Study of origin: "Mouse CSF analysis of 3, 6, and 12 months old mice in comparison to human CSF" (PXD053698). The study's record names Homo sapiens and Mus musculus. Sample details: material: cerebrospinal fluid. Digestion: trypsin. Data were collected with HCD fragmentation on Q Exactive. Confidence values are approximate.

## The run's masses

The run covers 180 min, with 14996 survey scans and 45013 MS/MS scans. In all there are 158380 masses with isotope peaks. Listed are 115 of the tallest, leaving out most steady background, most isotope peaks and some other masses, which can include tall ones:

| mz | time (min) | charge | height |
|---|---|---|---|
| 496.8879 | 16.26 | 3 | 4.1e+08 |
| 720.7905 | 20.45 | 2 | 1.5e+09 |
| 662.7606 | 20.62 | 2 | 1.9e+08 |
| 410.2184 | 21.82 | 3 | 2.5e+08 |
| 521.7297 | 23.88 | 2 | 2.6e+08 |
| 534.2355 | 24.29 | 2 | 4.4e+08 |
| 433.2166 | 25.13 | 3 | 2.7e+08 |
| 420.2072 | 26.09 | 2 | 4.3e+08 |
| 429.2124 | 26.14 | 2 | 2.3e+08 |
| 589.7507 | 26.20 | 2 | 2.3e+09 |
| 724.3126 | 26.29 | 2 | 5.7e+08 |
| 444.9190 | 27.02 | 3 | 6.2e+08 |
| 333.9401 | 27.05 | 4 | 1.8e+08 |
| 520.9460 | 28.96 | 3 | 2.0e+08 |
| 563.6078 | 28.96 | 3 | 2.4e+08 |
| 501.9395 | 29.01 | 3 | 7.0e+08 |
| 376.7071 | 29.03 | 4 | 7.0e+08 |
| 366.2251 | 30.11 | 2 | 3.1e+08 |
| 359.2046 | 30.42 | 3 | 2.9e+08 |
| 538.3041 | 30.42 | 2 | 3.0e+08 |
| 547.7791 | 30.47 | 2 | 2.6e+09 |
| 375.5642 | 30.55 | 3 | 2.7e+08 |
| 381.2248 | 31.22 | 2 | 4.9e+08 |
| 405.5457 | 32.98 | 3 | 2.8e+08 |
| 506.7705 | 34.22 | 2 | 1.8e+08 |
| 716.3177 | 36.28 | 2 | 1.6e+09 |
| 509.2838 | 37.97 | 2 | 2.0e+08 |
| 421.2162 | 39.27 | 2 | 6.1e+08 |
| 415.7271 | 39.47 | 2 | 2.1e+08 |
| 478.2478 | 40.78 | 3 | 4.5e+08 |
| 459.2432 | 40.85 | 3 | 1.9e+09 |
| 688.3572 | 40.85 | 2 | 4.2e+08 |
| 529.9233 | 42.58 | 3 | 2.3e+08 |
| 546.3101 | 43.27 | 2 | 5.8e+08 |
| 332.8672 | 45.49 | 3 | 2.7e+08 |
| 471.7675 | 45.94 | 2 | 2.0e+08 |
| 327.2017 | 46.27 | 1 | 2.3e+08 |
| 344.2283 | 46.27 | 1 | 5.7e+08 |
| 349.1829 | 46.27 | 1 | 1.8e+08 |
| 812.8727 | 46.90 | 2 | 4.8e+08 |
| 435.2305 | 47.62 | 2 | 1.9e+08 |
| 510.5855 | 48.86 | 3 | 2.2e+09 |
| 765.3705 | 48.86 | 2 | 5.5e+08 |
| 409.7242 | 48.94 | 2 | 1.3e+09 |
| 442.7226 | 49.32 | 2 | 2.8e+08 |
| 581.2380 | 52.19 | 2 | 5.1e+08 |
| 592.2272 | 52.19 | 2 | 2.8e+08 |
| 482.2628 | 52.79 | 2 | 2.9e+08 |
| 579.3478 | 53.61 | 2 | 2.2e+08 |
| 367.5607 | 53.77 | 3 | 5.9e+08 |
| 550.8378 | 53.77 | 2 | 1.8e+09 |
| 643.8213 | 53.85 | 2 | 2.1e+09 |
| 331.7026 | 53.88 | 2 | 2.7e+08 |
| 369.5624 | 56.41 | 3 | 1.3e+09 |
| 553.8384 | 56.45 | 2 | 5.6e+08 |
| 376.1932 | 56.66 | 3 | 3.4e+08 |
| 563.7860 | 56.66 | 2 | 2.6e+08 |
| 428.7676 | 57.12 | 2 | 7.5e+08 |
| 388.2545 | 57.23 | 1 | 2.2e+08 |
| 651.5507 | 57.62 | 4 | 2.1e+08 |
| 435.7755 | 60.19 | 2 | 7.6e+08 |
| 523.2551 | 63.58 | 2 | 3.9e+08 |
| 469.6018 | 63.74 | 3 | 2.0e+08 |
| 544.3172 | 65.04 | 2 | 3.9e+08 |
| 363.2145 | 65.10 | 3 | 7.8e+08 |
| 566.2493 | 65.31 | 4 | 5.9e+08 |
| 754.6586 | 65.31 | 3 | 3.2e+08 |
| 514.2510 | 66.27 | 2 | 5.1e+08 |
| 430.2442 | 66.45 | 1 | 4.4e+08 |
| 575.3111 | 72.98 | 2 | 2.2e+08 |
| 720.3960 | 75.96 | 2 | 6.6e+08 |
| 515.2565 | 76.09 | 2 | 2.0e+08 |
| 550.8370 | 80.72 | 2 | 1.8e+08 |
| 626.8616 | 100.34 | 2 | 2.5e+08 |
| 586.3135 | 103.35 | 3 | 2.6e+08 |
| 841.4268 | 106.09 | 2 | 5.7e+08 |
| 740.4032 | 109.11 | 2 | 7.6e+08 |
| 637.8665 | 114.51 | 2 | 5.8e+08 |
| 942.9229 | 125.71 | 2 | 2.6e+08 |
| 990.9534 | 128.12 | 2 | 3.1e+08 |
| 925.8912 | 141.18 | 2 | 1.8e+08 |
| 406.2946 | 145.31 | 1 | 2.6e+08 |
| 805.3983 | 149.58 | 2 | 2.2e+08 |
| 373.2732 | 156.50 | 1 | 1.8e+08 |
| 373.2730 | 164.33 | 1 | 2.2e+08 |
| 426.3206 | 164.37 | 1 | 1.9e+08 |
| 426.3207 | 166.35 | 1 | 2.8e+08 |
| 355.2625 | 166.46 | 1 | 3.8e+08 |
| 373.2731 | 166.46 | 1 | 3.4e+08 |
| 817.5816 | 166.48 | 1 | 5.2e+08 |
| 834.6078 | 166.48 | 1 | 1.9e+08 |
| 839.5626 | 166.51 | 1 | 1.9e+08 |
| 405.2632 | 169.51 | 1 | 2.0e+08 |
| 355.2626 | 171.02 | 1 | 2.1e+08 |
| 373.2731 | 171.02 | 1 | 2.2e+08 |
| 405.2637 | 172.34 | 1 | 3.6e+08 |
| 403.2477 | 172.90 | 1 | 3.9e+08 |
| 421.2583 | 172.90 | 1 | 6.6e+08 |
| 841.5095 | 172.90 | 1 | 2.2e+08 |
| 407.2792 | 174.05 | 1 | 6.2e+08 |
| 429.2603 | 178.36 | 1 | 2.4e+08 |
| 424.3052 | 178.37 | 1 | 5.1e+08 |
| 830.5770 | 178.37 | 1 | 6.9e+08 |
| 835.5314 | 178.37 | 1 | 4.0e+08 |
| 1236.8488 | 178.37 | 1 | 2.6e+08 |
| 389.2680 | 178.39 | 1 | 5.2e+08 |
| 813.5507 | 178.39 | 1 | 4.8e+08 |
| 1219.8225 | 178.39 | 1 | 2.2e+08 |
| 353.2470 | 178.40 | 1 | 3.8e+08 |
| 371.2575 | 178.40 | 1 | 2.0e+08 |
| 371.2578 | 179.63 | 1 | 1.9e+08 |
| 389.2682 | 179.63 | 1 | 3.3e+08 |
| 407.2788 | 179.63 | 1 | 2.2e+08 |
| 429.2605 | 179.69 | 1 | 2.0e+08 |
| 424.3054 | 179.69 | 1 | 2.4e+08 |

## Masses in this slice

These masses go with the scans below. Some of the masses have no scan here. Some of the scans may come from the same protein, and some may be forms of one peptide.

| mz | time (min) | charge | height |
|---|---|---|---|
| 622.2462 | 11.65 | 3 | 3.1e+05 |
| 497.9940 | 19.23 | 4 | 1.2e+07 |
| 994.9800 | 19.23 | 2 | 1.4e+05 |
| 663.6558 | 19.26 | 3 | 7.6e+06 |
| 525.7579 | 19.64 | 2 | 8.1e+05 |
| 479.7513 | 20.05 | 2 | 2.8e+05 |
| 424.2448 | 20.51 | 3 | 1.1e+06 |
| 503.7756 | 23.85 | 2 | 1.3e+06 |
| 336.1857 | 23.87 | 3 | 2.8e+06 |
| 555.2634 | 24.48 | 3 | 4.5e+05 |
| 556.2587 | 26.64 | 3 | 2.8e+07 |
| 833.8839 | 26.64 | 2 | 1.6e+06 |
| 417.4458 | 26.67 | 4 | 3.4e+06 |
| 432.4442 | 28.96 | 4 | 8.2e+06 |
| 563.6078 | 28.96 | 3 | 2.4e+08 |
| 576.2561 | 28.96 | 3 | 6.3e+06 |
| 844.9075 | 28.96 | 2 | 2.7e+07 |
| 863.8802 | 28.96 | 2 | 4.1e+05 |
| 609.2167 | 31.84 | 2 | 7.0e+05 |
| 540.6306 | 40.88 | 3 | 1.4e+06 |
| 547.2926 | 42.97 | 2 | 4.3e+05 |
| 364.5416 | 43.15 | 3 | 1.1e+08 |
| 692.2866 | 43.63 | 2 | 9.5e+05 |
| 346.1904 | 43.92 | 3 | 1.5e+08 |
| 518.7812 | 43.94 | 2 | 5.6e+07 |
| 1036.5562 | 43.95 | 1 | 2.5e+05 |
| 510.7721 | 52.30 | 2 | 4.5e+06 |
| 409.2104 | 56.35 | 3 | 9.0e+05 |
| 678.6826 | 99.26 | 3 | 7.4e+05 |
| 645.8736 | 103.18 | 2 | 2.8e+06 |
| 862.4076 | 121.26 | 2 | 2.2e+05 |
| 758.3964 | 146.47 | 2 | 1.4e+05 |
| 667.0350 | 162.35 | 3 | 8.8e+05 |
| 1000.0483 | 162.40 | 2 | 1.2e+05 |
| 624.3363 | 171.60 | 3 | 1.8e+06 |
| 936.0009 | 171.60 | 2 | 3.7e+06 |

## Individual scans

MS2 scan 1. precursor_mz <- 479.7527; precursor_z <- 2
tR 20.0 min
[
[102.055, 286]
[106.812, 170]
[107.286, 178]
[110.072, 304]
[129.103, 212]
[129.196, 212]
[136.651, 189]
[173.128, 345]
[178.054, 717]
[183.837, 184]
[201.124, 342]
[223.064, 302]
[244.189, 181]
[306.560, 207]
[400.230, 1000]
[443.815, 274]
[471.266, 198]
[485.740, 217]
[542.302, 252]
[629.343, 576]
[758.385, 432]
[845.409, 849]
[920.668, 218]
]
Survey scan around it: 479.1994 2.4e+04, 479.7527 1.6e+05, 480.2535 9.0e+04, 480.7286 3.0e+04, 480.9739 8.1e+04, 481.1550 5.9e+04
Fragment annotation: [(400.230, "y4"), (471.266, "y5 +A"), (542.302, "y6 +A"), (629.343, "y7 +S"), (758.385, "y8 +E"), (845.409, "y9 +S"), (201.124, "b2 +IS"), (173.128, "a2"), (102.055, "Imm-E")]
Proposed sequence: ISESAAPGAR [99%]

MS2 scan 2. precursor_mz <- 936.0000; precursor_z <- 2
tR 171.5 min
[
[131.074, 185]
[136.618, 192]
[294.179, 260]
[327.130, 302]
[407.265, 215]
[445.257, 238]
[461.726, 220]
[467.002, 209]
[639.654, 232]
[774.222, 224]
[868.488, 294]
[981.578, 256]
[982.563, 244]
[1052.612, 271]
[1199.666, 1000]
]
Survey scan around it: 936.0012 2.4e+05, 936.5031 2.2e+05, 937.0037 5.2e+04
Fragment annotation: [(294.179, "y2 +FK"), (407.265, "y3 +L"), (868.488, "y7"), (981.578, "y8 +L"), (1052.612, "y9 +A"), (1199.666, "y10 +F")]
Proposed sequence: LDQDTVFALANYILFK [90%]

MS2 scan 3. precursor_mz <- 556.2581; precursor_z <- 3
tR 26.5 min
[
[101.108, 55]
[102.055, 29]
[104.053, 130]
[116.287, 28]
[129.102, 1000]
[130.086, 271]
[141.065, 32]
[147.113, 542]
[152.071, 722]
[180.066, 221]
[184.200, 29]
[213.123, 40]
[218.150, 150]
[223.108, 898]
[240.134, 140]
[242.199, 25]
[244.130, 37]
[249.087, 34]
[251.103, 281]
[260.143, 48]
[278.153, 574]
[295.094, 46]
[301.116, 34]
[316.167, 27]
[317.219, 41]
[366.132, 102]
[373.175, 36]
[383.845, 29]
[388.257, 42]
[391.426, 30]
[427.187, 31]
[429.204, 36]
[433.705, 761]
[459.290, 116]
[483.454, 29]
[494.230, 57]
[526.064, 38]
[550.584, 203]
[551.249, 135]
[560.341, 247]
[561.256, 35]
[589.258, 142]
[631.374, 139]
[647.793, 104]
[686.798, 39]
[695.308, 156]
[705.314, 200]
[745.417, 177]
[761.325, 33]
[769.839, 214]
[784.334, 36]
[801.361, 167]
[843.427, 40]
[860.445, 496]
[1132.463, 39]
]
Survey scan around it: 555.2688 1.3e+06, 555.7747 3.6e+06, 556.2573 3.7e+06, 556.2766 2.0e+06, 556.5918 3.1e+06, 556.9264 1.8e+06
Fragment annotation: [(147.113, "y1 +K"), (278.153, "y2 +M"), (494.230, "y4 +SE"), (433.705, "y7^2 +TRD"), (647.793, "y11^2"), (705.314, "y12^2 +D"), (769.839, "y13^2 +E"), (373.175, "b3 +KED"), (801.361, "b7"), (695.308, "b12^2"), (129.102, "y1-H2O"), (130.086, "y1-NH3"), (260.143, "y2-H2O"), (761.325, "y13-NH3^2"), (240.134, "b2-H2O"), (427.187, "b4-NH3"), (784.334, "b7-NH3"), (686.798, "b12-NH3^2"), (101.108, "a1"), (550.584, "precursor-NH3^3"), (102.055, "Imm-E"), (104.053, "Imm-M")]
Proposed sequence: KEDALEDTRDSEMK [99%]

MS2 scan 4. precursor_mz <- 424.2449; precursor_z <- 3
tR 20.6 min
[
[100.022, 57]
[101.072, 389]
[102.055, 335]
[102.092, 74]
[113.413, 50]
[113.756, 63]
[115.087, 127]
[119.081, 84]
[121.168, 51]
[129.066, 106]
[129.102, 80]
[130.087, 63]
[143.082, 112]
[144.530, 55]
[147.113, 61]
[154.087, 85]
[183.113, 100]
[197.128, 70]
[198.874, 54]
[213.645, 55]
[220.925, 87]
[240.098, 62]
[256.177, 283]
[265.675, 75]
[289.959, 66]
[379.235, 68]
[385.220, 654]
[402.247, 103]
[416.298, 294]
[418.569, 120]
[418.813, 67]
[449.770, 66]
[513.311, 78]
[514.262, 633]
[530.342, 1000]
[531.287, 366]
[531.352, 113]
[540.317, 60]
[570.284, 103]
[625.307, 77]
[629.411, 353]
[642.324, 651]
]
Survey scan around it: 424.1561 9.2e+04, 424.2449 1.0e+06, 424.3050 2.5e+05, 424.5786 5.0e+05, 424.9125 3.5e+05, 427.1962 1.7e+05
Fragment annotation: [(147.113, "y1 +K"), (416.298, "y3 +LR"), (530.342, "y4 +N"), (265.675, "y4^2"), (629.411, "y5 +V"), (379.235, "y6^2 +Q"), (256.177, "b2 +RV"), (385.220, "b3 +E"), (514.262, "b4 +E"), (642.324, "b5 +Q"), (129.102, "y1-H2O"), (130.087, "y1-NH3"), (513.311, "y4-NH3"), (418.569, "precursor-NH3^3"), (101.072, "Imm-Q"), (102.055, "Imm-E")]
Proposed sequence: RVEEQVNLRK [99%]

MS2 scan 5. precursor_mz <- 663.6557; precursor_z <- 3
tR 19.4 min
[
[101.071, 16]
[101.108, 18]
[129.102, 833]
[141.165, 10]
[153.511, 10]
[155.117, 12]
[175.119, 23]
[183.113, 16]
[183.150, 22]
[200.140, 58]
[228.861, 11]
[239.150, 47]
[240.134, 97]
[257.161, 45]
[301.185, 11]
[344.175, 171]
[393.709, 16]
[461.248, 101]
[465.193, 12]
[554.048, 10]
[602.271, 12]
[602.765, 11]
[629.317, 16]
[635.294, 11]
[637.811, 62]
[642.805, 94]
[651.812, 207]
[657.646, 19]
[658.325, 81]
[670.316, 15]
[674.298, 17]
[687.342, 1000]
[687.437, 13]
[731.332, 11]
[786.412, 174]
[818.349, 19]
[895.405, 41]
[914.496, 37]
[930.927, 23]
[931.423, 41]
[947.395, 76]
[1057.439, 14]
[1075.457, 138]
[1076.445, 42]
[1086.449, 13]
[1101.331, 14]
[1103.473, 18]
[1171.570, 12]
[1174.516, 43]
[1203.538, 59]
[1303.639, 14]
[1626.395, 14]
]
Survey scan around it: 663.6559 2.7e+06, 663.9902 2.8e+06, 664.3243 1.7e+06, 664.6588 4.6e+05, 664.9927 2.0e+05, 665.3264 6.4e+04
Fragment annotation: [(175.119, "y1 +R"), (461.248, "y4 +ATN"), (687.342, "y6 +PE"), (344.175, "y6^2"), (786.412, "y7 +V"), (393.709, "y7^2"), (914.496, "y8 +K"), (658.325, "y12^2"), (895.405, "y16^2"), (930.927, "y17^2 +A"), (200.140, "b2 +KA"), (301.185, "b3 +T"), (674.298, "b6 +EED"), (731.332, "b7 +G"), (818.349, "b8 +S"), (947.395, "b9 +E"), (1075.457, "b10 +Q"), (1203.538, "b11 +K"), (602.271, "b11^2"), (651.812, "b12^2 +V"), (670.316, "y6-NH3"), (183.113, "b2-NH3"), (465.193, "b9-H2O^2"), (1057.439, "b10-H2O"), (642.805, "b12-H2O^2"), (101.108, "a1"), (657.646, "precursor-H2O^3"), (257.161, "internal-QK"), (101.071, "Imm-Q"), (931.423, "y17^2 isotope")]
Proposed sequence: KATEEDGSEQKVPEATNR [99%]

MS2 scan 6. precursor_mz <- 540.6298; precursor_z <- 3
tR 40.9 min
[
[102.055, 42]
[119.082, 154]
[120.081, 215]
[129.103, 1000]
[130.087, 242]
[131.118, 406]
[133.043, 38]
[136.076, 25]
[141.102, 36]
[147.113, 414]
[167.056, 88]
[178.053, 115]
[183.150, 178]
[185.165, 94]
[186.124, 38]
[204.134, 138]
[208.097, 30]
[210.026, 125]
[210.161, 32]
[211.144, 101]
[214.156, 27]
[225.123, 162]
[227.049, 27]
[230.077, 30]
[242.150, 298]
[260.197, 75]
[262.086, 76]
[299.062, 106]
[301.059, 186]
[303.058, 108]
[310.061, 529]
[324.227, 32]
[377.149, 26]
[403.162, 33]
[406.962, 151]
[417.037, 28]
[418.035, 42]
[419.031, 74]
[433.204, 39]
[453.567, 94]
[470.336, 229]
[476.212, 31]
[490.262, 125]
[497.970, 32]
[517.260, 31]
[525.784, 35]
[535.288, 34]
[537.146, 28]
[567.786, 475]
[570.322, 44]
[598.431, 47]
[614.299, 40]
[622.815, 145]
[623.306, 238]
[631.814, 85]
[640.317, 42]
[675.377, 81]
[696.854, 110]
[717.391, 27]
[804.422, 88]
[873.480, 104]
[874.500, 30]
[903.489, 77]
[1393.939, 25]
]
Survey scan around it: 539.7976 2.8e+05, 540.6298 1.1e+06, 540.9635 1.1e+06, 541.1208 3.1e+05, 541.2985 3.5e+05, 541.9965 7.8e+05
Fragment annotation: [(147.113, "y1 +K"), (204.134, "y2 +G"), (490.262, "y5 +GTQ"), (675.377, "y6 +K(cam)"), (804.422, "y7 +E"), (903.489, "y8 +V"), (525.784, "y9^2 +F"), (640.317, "y11^2 +ND"), (696.854, "y12^2 +I"), (570.322, "b5"), (717.391, "b6 +F"), (129.103, "y1-H2O"), (130.087, "y1-NH3"), (186.124, "y2-H2O"), (210.161, "b2-H2O"), (211.144, "b2-NH3"), (324.227, "b3-NH3"), (377.149, "internal-NDF"), (476.212, "internal-NDFV"), (102.055, "Imm-E"), (120.081, "Imm-F")]
Proposed sequence: KVINDFVEK(cam)GTQGK [75%]

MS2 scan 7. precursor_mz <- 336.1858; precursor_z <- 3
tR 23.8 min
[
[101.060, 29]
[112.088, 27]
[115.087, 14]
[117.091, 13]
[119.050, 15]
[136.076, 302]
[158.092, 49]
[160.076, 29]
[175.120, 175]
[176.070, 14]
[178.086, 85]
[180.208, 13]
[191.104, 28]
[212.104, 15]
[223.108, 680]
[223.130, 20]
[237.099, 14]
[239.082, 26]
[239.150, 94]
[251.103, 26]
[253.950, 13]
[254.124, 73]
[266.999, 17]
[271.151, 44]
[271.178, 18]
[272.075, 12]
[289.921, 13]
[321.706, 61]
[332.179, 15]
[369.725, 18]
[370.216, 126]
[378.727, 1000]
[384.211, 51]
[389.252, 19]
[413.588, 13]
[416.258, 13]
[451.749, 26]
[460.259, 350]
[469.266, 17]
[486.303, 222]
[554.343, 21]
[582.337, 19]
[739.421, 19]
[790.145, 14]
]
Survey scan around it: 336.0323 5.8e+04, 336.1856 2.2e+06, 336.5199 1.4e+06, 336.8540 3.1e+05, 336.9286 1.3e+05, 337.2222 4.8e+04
Fragment annotation: [(175.120, "y1 +R"), (389.252, "y3 +TL"), (486.303, "y4 +P"), (321.706, "y5^2 +R"), (378.727, "y6^2 +N"), (460.259, "y7^2 +Y"), (251.103, "b2 +SY"), (158.092, "y1-NH3"), (271.178, "y2-NH3"), (739.421, "y6-NH3"), (369.725, "y6-H2O^2"), (370.216, "y6-NH3^2"), (451.749, "y7-NH3^2"), (223.108, "a2"), (271.151, "internal-NR"), (112.088, "Imm-R-NH3"), (136.076, "Imm-Y")]
Proposed sequence: SYNRPTLR [99%]

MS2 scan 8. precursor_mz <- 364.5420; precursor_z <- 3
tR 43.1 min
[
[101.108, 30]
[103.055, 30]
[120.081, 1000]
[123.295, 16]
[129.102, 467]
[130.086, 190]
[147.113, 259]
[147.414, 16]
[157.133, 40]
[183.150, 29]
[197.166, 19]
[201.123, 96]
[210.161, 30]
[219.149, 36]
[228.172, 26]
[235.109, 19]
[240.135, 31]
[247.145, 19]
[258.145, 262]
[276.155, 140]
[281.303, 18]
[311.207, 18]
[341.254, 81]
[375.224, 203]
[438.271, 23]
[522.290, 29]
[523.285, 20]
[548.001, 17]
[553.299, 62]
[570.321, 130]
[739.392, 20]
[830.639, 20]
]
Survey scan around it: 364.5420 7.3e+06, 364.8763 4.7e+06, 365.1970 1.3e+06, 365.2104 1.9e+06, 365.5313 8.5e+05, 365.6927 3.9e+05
Fragment annotation: [(147.113, "y1 +K"), (276.155, "y2 +E"), (375.224, "y3 +V"), (522.290, "y4 +F"), (228.172, "b2 +KV"), (341.254, "b3 +I"), (570.321, "b5 +ND"), (129.102, "y1-H2O"), (130.086, "y1-NH3"), (258.145, "y2-H2O"), (210.161, "b2-H2O"), (438.271, "b4-NH3"), (219.149, "b4-H2O^2"), (553.299, "b5-NH3"), (101.108, "a1"), (247.145, "internal-FV"), (120.081, "Imm-F")]
Proposed sequence: KVINDFVEK [99%]

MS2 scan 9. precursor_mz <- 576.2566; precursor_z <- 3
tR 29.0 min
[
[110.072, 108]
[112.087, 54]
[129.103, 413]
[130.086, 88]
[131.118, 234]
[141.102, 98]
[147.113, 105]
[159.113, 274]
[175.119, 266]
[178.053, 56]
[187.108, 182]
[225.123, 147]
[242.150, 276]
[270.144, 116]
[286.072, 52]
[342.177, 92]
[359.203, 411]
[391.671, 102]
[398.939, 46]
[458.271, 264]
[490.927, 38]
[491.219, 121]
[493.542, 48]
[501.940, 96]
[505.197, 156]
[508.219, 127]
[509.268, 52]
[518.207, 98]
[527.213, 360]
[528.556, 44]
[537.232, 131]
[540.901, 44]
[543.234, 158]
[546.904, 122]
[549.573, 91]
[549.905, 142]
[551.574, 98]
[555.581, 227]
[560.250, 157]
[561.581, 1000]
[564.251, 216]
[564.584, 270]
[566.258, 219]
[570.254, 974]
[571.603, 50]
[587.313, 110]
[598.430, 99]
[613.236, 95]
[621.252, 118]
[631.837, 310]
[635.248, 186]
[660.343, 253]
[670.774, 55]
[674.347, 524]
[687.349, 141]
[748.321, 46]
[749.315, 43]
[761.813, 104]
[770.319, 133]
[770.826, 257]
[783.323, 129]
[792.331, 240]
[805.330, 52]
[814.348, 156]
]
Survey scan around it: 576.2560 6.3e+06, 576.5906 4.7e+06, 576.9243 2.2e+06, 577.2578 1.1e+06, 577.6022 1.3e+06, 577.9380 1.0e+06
Fragment annotation: [(175.119, "y1 +R"), (359.203, "y3 +PS"), (458.271, "y4 +V"), (587.313, "y5 +E"), (674.347, "y6 +S"), (670.774, "y12^2"), (770.826, "y14^2 +TV"), (814.348, "y15^2 +S"), (543.234, "y15^3"), (187.108, "b2 +VS"), (527.213, "b10^2"), (635.248, "b12^2 +SE"), (342.177, "y3-NH3"), (270.144, "b3-H2O"), (518.207, "b10-H2O^2"), (159.113, "a2"), (570.254, "precursor-H2O^3"), (110.072, "Imm-H"), (112.087, "Imm-R-NH3")]
Proposed sequence: VSTVTTHSSDSEVPSR + a calcium ion in place of two protons (+37.947 Da) (site open) [90%]

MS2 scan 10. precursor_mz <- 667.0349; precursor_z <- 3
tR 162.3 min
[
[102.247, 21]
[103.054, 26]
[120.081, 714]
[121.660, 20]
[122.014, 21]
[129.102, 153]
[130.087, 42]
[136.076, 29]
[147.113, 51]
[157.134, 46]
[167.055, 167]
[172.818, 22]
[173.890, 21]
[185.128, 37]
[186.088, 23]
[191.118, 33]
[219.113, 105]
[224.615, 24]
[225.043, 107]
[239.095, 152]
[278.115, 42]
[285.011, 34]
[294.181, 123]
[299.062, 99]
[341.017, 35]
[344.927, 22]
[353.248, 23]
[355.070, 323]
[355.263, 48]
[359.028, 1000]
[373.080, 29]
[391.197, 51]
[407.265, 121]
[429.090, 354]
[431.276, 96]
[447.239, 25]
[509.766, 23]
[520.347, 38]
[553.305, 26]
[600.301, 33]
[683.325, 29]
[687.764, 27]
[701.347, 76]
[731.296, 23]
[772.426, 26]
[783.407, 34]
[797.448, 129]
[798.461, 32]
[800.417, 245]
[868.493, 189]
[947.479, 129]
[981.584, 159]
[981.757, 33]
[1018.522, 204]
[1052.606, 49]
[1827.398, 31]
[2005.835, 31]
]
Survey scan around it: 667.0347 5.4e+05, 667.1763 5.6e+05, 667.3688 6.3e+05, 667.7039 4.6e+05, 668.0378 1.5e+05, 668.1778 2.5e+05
Compared with scan 2, this peptide measures about 128.10 Da heavier. Shared peaks include scan 2's y2, y3, y7, y8 and y9.
Fragment annotation: [(147.113, "y1 +K"), (294.181, "y2 +F"), (407.265, "y3 +L"), (520.347, "y4 +I"), (797.448, "y6 +NY"), (868.493, "y7 +A"), (981.584, "y8 +L"), (1052.606, "y9 +A"), (600.301, "b5"), (701.347, "b6 +T"), (800.417, "b7 +V"), (947.479, "b8 +F"), (1018.522, "b9 +A"), (509.766, "b9^2"), (129.102, "y1-H2O"), (130.087, "y1-NH3"), (683.325, "b6-H2O"), (772.426, "a7"), (157.134, "internal-AL-CO"), (185.128, "internal-AL"), (186.088, "internal-AN"), (191.118, "internal-FA-CO"), (219.113, "internal-FA"), (278.115, "internal-NY"), (391.197, "internal-NYI"), (120.081, "Imm-F"), (136.076, "Imm-Y")]
Proposed sequence: KLDQDTVFALANYILFK [99%]

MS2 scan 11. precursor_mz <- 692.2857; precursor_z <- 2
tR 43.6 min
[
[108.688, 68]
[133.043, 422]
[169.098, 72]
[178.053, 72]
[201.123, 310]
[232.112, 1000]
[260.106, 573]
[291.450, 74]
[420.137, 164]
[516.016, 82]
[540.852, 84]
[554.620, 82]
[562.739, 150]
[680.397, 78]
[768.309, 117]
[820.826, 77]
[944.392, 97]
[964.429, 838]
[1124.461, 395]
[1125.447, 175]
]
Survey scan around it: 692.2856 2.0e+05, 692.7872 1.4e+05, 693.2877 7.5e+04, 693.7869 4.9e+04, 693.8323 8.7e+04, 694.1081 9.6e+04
Fragment annotation: [(768.309, "y6"), (964.429, "y8 +PV"), (1124.461, "y9 +C(cam)"), (562.739, "y9^2"), (260.106, "b2 +C(cam)V"), (420.137, "b3 +C(cam)"), (133.043, "a1"), (232.112, "a2")]
Proposed sequence: C(cam)VC(cam)PVSNTMC(cam)R [90%]

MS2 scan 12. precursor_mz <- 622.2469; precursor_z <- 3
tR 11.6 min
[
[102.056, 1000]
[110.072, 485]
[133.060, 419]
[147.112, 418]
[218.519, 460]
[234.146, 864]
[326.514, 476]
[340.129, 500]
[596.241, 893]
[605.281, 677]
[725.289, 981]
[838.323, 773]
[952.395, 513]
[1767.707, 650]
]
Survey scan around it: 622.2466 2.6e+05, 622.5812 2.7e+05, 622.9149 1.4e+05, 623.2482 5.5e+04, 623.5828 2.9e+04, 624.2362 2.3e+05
Fragment annotation: [(147.112, "y1 +K"), (234.146, "y2 +S"), (838.323, "y7"), (340.129, "b3 +DSH"), (596.241, "b5 +QQ"), (725.289, "b6 +E"), (102.056, "Imm-E"), (110.072, "Imm-H")]
Proposed sequence: DSHQQESTNNDEDMSK [90%]

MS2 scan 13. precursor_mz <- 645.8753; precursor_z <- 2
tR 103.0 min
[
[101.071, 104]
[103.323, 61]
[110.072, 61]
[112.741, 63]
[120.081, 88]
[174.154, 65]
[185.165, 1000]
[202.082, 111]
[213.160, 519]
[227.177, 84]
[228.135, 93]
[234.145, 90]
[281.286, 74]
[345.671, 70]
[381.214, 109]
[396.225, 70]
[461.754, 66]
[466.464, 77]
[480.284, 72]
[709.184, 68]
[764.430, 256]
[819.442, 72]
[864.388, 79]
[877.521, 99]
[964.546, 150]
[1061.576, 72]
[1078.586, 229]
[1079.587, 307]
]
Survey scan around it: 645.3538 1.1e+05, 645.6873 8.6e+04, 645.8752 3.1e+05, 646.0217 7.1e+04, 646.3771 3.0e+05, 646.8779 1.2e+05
Fragment annotation: [(234.145, "y2 +SK"), (381.214, "y3 +F"), (480.284, "y4 +V"), (764.430, "y7 +NVA"), (877.521, "y8 +I"), (964.546, "y9 +S"), (1078.586, "y10 +N"), (213.160, "b2 +VL"), (396.225, "b4-H2O"), (185.165, "a2"), (202.082, "internal-NS"), (228.135, "internal-LN"), (120.081, "Imm-F"), (1079.587, "y10 isotope")]
Proposed sequence: VLNSINVAVFSK [99%]

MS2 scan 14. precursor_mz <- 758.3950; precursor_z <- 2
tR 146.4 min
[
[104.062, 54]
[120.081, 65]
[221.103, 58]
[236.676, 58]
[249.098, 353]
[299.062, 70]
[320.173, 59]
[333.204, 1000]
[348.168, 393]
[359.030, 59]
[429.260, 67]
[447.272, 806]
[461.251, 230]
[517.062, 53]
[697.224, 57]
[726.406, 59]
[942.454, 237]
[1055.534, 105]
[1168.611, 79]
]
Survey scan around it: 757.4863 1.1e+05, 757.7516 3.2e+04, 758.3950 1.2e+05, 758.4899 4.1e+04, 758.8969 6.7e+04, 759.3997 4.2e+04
Fragment annotation: [(942.454, "y8"), (1055.534, "y9 +L"), (1168.611, "y10 +L"), (249.098, "b2 +(pyro)-QH"), (348.168, "b3 +V"), (461.251, "b4 +L"), (221.103, "a2"), (320.173, "a3"), (120.081, "Imm-F")]
Proposed sequence: (pyro)-QHVLLFAVFDESK [90%]

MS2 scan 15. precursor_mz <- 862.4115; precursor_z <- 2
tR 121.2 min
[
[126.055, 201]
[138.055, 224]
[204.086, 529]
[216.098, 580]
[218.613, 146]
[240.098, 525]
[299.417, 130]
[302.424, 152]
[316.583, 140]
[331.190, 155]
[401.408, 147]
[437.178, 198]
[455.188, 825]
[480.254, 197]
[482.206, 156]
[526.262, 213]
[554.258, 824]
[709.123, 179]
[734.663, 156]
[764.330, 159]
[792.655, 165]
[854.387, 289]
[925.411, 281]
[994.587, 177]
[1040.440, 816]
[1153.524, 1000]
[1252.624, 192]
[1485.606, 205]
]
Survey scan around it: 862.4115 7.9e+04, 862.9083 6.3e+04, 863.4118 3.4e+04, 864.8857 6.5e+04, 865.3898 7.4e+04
Fragment annotation: [(480.254, "y4"), (854.387, "y7 +MQD"), (925.411, "y8 +A"), (1040.440, "y9 +D"), (1153.524, "y10 +L"), (240.098, "b2-NH3"), (455.188, "b4-NH3"), (554.258, "b5-NH3"), (216.098, "internal-QS")]
Proposed sequence: QQSQVLDAMQDSFAR [90%]

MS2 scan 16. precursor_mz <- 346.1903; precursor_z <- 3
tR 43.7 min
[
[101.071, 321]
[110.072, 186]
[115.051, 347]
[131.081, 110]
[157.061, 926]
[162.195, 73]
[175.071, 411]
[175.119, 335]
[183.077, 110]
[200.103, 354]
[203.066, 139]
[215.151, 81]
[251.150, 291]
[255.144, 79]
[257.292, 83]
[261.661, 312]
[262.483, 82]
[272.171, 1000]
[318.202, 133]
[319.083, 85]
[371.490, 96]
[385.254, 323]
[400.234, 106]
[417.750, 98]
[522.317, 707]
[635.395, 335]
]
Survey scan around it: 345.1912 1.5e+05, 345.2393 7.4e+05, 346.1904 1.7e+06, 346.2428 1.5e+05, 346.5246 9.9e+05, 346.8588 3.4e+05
Fragment annotation: [(175.119, "y1 +R"), (272.171, "y2 +P"), (385.254, "y3 +I"), (522.317, "y4 +H"), (261.661, "y4^2"), (635.395, "y5 +I"), (318.202, "y5^2"), (417.750, "y7^2 +AQ"), (203.066, "b2 +SD"), (255.144, "y2-NH3"), (175.071, "a2"), (200.103, "internal-AQ"), (251.150, "internal-IH"), (101.071, "Imm-Q"), (110.072, "Imm-H")]
Proposed sequence: SDAQIHIPR [99%]

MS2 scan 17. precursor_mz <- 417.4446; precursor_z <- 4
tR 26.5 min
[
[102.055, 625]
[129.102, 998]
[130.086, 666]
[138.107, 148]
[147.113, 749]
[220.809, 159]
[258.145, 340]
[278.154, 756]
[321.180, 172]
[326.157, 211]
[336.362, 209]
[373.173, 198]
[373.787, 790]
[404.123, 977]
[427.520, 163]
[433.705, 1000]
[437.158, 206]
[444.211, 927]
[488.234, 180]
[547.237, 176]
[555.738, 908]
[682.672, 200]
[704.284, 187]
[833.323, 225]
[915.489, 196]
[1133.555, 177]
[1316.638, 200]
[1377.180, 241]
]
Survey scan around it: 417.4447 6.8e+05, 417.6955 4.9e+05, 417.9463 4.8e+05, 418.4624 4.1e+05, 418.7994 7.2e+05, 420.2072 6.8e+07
Same neutral mass as scan 3, in a different charge state and at about the same time. Recurring here: scan 3's b3, y1, y2 and y7^2.
Fragment annotation: [(147.113, "y1 +K"), (278.154, "y2 +M"), (433.705, "y7^2"), (555.738, "y9^2 +ED"), (258.145, "b2 +KE"), (373.173, "b3 +D"), (444.211, "b4 +A"), (129.102, "y1-H2O"), (130.086, "y1-NH3"), (102.055, "Imm-E")]
Proposed sequence: KEDALEDTRDSEMK [99%]

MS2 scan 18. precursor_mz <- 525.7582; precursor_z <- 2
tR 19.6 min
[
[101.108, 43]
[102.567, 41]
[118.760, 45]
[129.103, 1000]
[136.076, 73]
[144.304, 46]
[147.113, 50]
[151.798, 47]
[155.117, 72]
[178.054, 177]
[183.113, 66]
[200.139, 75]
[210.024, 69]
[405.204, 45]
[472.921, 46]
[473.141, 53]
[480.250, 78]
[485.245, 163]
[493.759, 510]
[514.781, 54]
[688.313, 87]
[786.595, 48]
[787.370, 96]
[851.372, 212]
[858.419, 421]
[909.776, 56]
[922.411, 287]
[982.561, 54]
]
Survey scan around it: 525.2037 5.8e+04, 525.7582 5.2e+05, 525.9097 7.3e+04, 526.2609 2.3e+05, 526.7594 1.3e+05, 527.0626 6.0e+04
Fragment annotation: [(147.113, "y1 +K"), (851.372, "y7"), (922.411, "y8 +A"), (200.139, "b2 +KA"), (129.103, "y1-H2O"), (183.113, "b2-NH3"), (101.108, "a1"), (136.076, "Imm-Y")]
Proposed sequence: KAMGYHSEK [90%]

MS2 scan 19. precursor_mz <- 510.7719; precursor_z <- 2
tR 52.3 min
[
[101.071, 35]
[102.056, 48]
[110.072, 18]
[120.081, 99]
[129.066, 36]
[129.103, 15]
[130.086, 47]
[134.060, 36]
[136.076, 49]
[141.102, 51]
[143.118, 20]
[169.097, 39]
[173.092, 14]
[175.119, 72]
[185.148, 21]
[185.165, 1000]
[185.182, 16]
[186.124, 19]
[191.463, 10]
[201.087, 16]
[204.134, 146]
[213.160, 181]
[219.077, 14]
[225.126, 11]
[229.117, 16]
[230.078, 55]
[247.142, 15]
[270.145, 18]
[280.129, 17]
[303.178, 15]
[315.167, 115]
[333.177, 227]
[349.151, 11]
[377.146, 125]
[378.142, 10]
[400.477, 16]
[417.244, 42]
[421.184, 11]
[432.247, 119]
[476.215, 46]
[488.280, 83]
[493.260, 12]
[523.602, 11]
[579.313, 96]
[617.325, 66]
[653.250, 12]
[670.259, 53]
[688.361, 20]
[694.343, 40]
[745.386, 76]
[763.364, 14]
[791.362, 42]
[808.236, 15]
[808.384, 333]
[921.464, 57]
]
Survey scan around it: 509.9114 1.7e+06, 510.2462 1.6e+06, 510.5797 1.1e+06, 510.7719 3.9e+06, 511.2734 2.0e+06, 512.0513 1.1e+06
Fragment annotation: [(204.134, "y1 +K(cam)"), (333.177, "y2 +E"), (432.247, "y3 +V"), (579.313, "y4 +F"), (694.343, "y5 +D"), (808.384, "y6 +N"), (921.464, "y7 +I"), (213.160, "b2 +VI"), (688.361, "b6"), (186.124, "y1-H2O"), (315.167, "y2-H2O"), (791.362, "y6-NH3"), (185.165, "a2"), (229.117, "internal-VE"), (230.078, "internal-ND"), (247.142, "internal-FV"), (377.146, "internal-NDF"), (476.215, "internal-NDFV"), (102.056, "Imm-E"), (120.081, "Imm-F")]
Proposed sequence: VINDFVEK(cam) [45%]; or VINDFVE(cam)K [30%]

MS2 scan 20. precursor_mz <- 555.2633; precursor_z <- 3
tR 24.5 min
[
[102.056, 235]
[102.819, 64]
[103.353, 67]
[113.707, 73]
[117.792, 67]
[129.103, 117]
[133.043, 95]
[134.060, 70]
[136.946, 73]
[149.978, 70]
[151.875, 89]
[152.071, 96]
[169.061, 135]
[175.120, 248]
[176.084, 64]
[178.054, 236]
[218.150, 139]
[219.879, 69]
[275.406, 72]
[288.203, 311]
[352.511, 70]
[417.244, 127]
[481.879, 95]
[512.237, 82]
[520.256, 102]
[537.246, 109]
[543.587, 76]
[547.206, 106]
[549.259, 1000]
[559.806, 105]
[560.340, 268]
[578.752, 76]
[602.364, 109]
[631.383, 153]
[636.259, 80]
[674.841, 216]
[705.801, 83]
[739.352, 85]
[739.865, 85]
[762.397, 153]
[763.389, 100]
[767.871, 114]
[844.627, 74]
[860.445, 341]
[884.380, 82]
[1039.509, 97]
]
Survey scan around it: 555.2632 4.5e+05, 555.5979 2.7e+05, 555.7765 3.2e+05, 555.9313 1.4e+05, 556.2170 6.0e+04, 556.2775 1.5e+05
Fragment annotation: [(175.120, "y1 +R"), (288.203, "y2 +I"), (417.244, "y3 +E"), (602.364, "y4 +K(cam)"), (762.397, "y5 +C(cam)"), (559.806, "y8^2 +RTV"), (674.841, "y10^2 +DD"), (739.352, "y11^2 +E"), (767.871, "y12^2 +G"), (169.061, "b2-H2O"), (884.380, "b8-H2O"), (102.056, "a1"), (549.259, "precursor-H2O^3"), (133.043, "Imm-C(cam)")]
Proposed sequence: EGEDDRTVC(cam)K(cam)EIR [70%]

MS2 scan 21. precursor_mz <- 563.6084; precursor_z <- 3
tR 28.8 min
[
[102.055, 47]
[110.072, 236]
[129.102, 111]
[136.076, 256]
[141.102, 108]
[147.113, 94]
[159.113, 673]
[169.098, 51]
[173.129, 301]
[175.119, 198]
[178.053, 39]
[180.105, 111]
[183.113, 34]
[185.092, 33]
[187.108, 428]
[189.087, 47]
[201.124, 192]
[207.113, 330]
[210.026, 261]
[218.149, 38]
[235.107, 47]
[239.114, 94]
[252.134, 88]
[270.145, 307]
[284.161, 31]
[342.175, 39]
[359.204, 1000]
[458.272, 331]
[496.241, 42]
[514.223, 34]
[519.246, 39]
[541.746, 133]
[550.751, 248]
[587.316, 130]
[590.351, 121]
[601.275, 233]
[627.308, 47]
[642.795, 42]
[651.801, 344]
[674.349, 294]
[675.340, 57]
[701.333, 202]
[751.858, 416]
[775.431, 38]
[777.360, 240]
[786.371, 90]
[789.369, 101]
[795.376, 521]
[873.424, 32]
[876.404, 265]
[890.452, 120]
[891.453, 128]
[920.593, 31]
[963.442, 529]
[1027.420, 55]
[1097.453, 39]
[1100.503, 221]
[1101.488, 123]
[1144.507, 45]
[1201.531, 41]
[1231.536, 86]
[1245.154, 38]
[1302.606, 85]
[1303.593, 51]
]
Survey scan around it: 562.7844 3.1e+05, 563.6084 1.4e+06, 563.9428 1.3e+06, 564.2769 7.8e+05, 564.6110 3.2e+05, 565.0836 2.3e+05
Against scan 9, this peptide measures about 37.94 Da lighter. Recurring here: that scan's b2, y1, y3, y4, y5 and y6. Shifted by that mass, divided by the ion's charge: that scan's y12^2 to 651.801, y14^2 to 751.858, y15^2 to 795.376.
Fragment annotation: [(175.119, "y1 +R"), (359.204, "y3 +PS"), (180.105, "y3^2"), (458.272, "y4 +V"), (587.316, "y5 +E"), (674.349, "y6 +S"), (789.369, "y7 +D"), (876.404, "y8 +S"), (963.442, "y9 +S"), (1100.503, "y10 +H"), (550.751, "y10^2"), (1201.531, "y11 +T"), (601.275, "y11^2"), (1302.606, "y12 +T"), (651.801, "y12^2"), (701.333, "y13^2 +V"), (751.858, "y14^2 +T"), (795.376, "y15^2 +S"), (187.108, "b2 +VS"), (1231.536, "b12"), (342.175, "y3-NH3"), (541.746, "y10-H2O^2"), (642.795, "y12-H2O^2"), (786.371, "y15-H2O^2"), (169.098, "b2-H2O"), (270.145, "b3-H2O"), (159.113, "a2"), (173.129, "internal-TV-CO"), (183.113, "internal-TV-H2O"), (185.092, "internal-PS"), (189.087, "internal-ST"), (201.124, "internal-TV"), (239.114, "internal-TH"), (284.161, "internal-VPS"), (102.055, "Imm-E"), (110.072, "Imm-H")]
Proposed sequence: VSTVTTHSSDSEVPSR [99%]

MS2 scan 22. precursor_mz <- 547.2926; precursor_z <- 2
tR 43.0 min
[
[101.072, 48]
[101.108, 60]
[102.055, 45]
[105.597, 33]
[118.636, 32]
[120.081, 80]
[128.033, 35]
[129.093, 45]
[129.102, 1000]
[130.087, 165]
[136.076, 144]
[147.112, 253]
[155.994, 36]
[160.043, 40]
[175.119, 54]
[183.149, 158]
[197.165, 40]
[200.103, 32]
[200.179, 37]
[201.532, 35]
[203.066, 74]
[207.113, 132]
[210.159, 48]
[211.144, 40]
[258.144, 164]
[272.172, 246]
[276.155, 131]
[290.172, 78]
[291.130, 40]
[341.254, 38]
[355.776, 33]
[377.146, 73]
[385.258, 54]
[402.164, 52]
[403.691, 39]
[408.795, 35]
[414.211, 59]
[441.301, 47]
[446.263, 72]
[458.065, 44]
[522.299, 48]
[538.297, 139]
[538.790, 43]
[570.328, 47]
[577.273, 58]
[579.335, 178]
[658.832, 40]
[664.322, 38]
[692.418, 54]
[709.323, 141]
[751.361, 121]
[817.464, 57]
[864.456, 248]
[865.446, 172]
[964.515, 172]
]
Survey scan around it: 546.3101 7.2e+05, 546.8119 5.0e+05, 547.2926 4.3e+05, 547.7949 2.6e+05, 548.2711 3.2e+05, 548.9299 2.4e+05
Compared with scan 16, this peptide measures about 57.02 Da heavier. The peaks in common include that scan's b2, y1, y2 and y3. Moved by the same mass, divided by the ion's charge: that scan's y4 to 579.335, y4^2 to 290.172, y5 to 692.418, y7^2 to 446.263.
Fragment annotation: [(175.119, "y1 +R"), (272.172, "y2 +P"), (385.258, "y3 +I"), (579.335, "y4 +H(cam)"), (290.172, "y4^2"), (692.418, "y5 +I"), (446.263, "y7^2 +AQ"), (203.066, "b2 +SD"), (402.164, "b4 +AQ"), (709.323, "b6 +IH(cam)"), (101.072, "Imm-Q")]
Proposed sequence: SDAQIH(cam)IPR [90%]

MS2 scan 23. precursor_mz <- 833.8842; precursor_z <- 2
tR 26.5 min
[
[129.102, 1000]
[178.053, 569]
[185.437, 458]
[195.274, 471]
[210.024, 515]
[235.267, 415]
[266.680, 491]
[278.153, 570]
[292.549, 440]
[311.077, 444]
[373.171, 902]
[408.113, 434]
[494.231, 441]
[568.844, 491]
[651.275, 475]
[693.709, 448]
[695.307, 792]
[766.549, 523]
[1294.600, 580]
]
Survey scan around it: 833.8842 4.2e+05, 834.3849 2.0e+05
The same neutral mass as scan 3, at another charge and at about the same time. Shared peaks include that scan's b3, b12^2, y2 and y4.
Fragment annotation: [(278.153, "y2 +MK"), (494.231, "y4 +SE"), (1294.600, "y11"), (373.171, "b3 +KED"), (695.307, "b12^2"), (129.102, "y1-H2O")]
Proposed sequence: KEDALEDTRDSEMK [60%]

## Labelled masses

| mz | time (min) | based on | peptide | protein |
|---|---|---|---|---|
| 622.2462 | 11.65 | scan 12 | DSHQQESTNNDEDMSK | Penk |
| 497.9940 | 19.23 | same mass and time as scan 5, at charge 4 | KATEEDGSEQKVPEATNR | Serpinc1 |
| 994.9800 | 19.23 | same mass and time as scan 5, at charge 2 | KATEEDGSEQKVPEATNR | Serpinc1 |
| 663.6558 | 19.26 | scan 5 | KATEEDGSEQKVPEATNR | Serpinc1 |
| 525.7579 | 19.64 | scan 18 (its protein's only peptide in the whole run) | KAMGYHSEK | Wmp (rests on one peptide) |
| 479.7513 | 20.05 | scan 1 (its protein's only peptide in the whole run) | ISESAAPGAR | Pcdhgc5 (rests on one peptide) |
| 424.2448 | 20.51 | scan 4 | RVEEQVNLRK | Sptb |
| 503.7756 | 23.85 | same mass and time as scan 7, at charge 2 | SYNRPTLR | F5 |
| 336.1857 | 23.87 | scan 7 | SYNRPTLR | F5 |
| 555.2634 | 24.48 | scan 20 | EGEDDRTVC(cam)K(cam)EIR (uncertain) | Clu, if the peptide is right |
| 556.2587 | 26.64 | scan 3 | KEDALEDTRDSEMK | Clu |
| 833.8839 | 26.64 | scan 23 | KEDALEDTRDSEMK (uncertain) | Clu, if the peptide is right |
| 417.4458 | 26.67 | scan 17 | KEDALEDTRDSEMK | Clu |
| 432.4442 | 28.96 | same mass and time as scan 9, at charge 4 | VSTVTTHSSDSEVPSR plus a calcium ion in place of two protons (+37.947 Da), site not determined | Clu |
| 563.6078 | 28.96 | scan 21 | VSTVTTHSSDSEVPSR | Clu |
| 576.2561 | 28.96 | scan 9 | VSTVTTHSSDSEVPSR with a calcium ion in place of two protons (+37.947 Da) (unlocalised) | Clu |
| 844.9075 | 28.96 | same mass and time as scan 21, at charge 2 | VSTVTTHSSDSEVPSR | Clu |
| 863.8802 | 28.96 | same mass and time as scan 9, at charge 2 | VSTVTTHSSDSEVPSR with a calcium ion in place of two protons (+37.947 Da); the site is not settled | Clu |
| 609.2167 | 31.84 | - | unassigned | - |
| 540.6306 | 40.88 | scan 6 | KVINDFVEK(cam)GTQGK (uncertain) | Serpina1d (or a close relative), if the peptide is right |
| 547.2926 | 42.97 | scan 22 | SDAQIH(cam)IPR | Serpina1d |
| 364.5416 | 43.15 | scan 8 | KVINDFVEK | Serpina1d (or a close relative) |
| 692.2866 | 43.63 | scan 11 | C(cam)VC(cam)PVSNTMC(cam)R | Efemp1 |
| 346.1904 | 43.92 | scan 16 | SDAQIHIPR | Serpina1d |
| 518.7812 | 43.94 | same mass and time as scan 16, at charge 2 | SDAQIHIPR | Serpina1d |
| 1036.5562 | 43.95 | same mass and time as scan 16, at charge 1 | SDAQIHIPR | Serpina1d |
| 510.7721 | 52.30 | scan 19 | VINDFVEK(cam) (only a guess) | Serpina1d (or a close relative), if the peptide is right |
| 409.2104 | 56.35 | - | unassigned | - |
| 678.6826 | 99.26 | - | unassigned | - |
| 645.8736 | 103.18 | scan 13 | VLNSINVAVFSK | Afm |
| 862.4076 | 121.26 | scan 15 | QQSQVLDAMQDSFAR | Clu |
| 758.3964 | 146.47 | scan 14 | (pyro)-QHVLLFAVFDESK | F5 |
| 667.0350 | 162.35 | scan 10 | KLDQDTVFALANYILFK | Serpina1d (or a close relative) |
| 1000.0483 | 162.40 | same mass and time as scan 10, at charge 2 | KLDQDTVFALANYILFK | Serpina1d (or a close relative) |
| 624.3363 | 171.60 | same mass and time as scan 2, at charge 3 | LDQDTVFALANYILFK | Serpina1d (or a close relative) |
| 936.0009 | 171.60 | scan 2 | LDQDTVFALANYILFK | Serpina1d (or a close relative) |

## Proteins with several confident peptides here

- Scans 2, 8, 10, 16 and 22: 4 peptides of Alpha-1-antitrypsin 1-4 (Serpina1d, Q00897). These scans cover residues 173-181, 193-209 and 300-308 of its 413 residues. 3 of the peptides could also come from a close relative. Scans 6 and 19 may belong here too.
- Scans 3, 9, 15, 17 and 21: 3 peptides of Clusterin (Clu, Q06890). These scans cover residues 80-93, 167-181 and 385-400 of its 448 residues. Scans 20 and 23 may belong here too.
- Scans 7 and 14: 2 peptides of Coagulation factor V (F5, O88783). These scans cover residues 209-221 and 2007-2014 of its 2183 residues.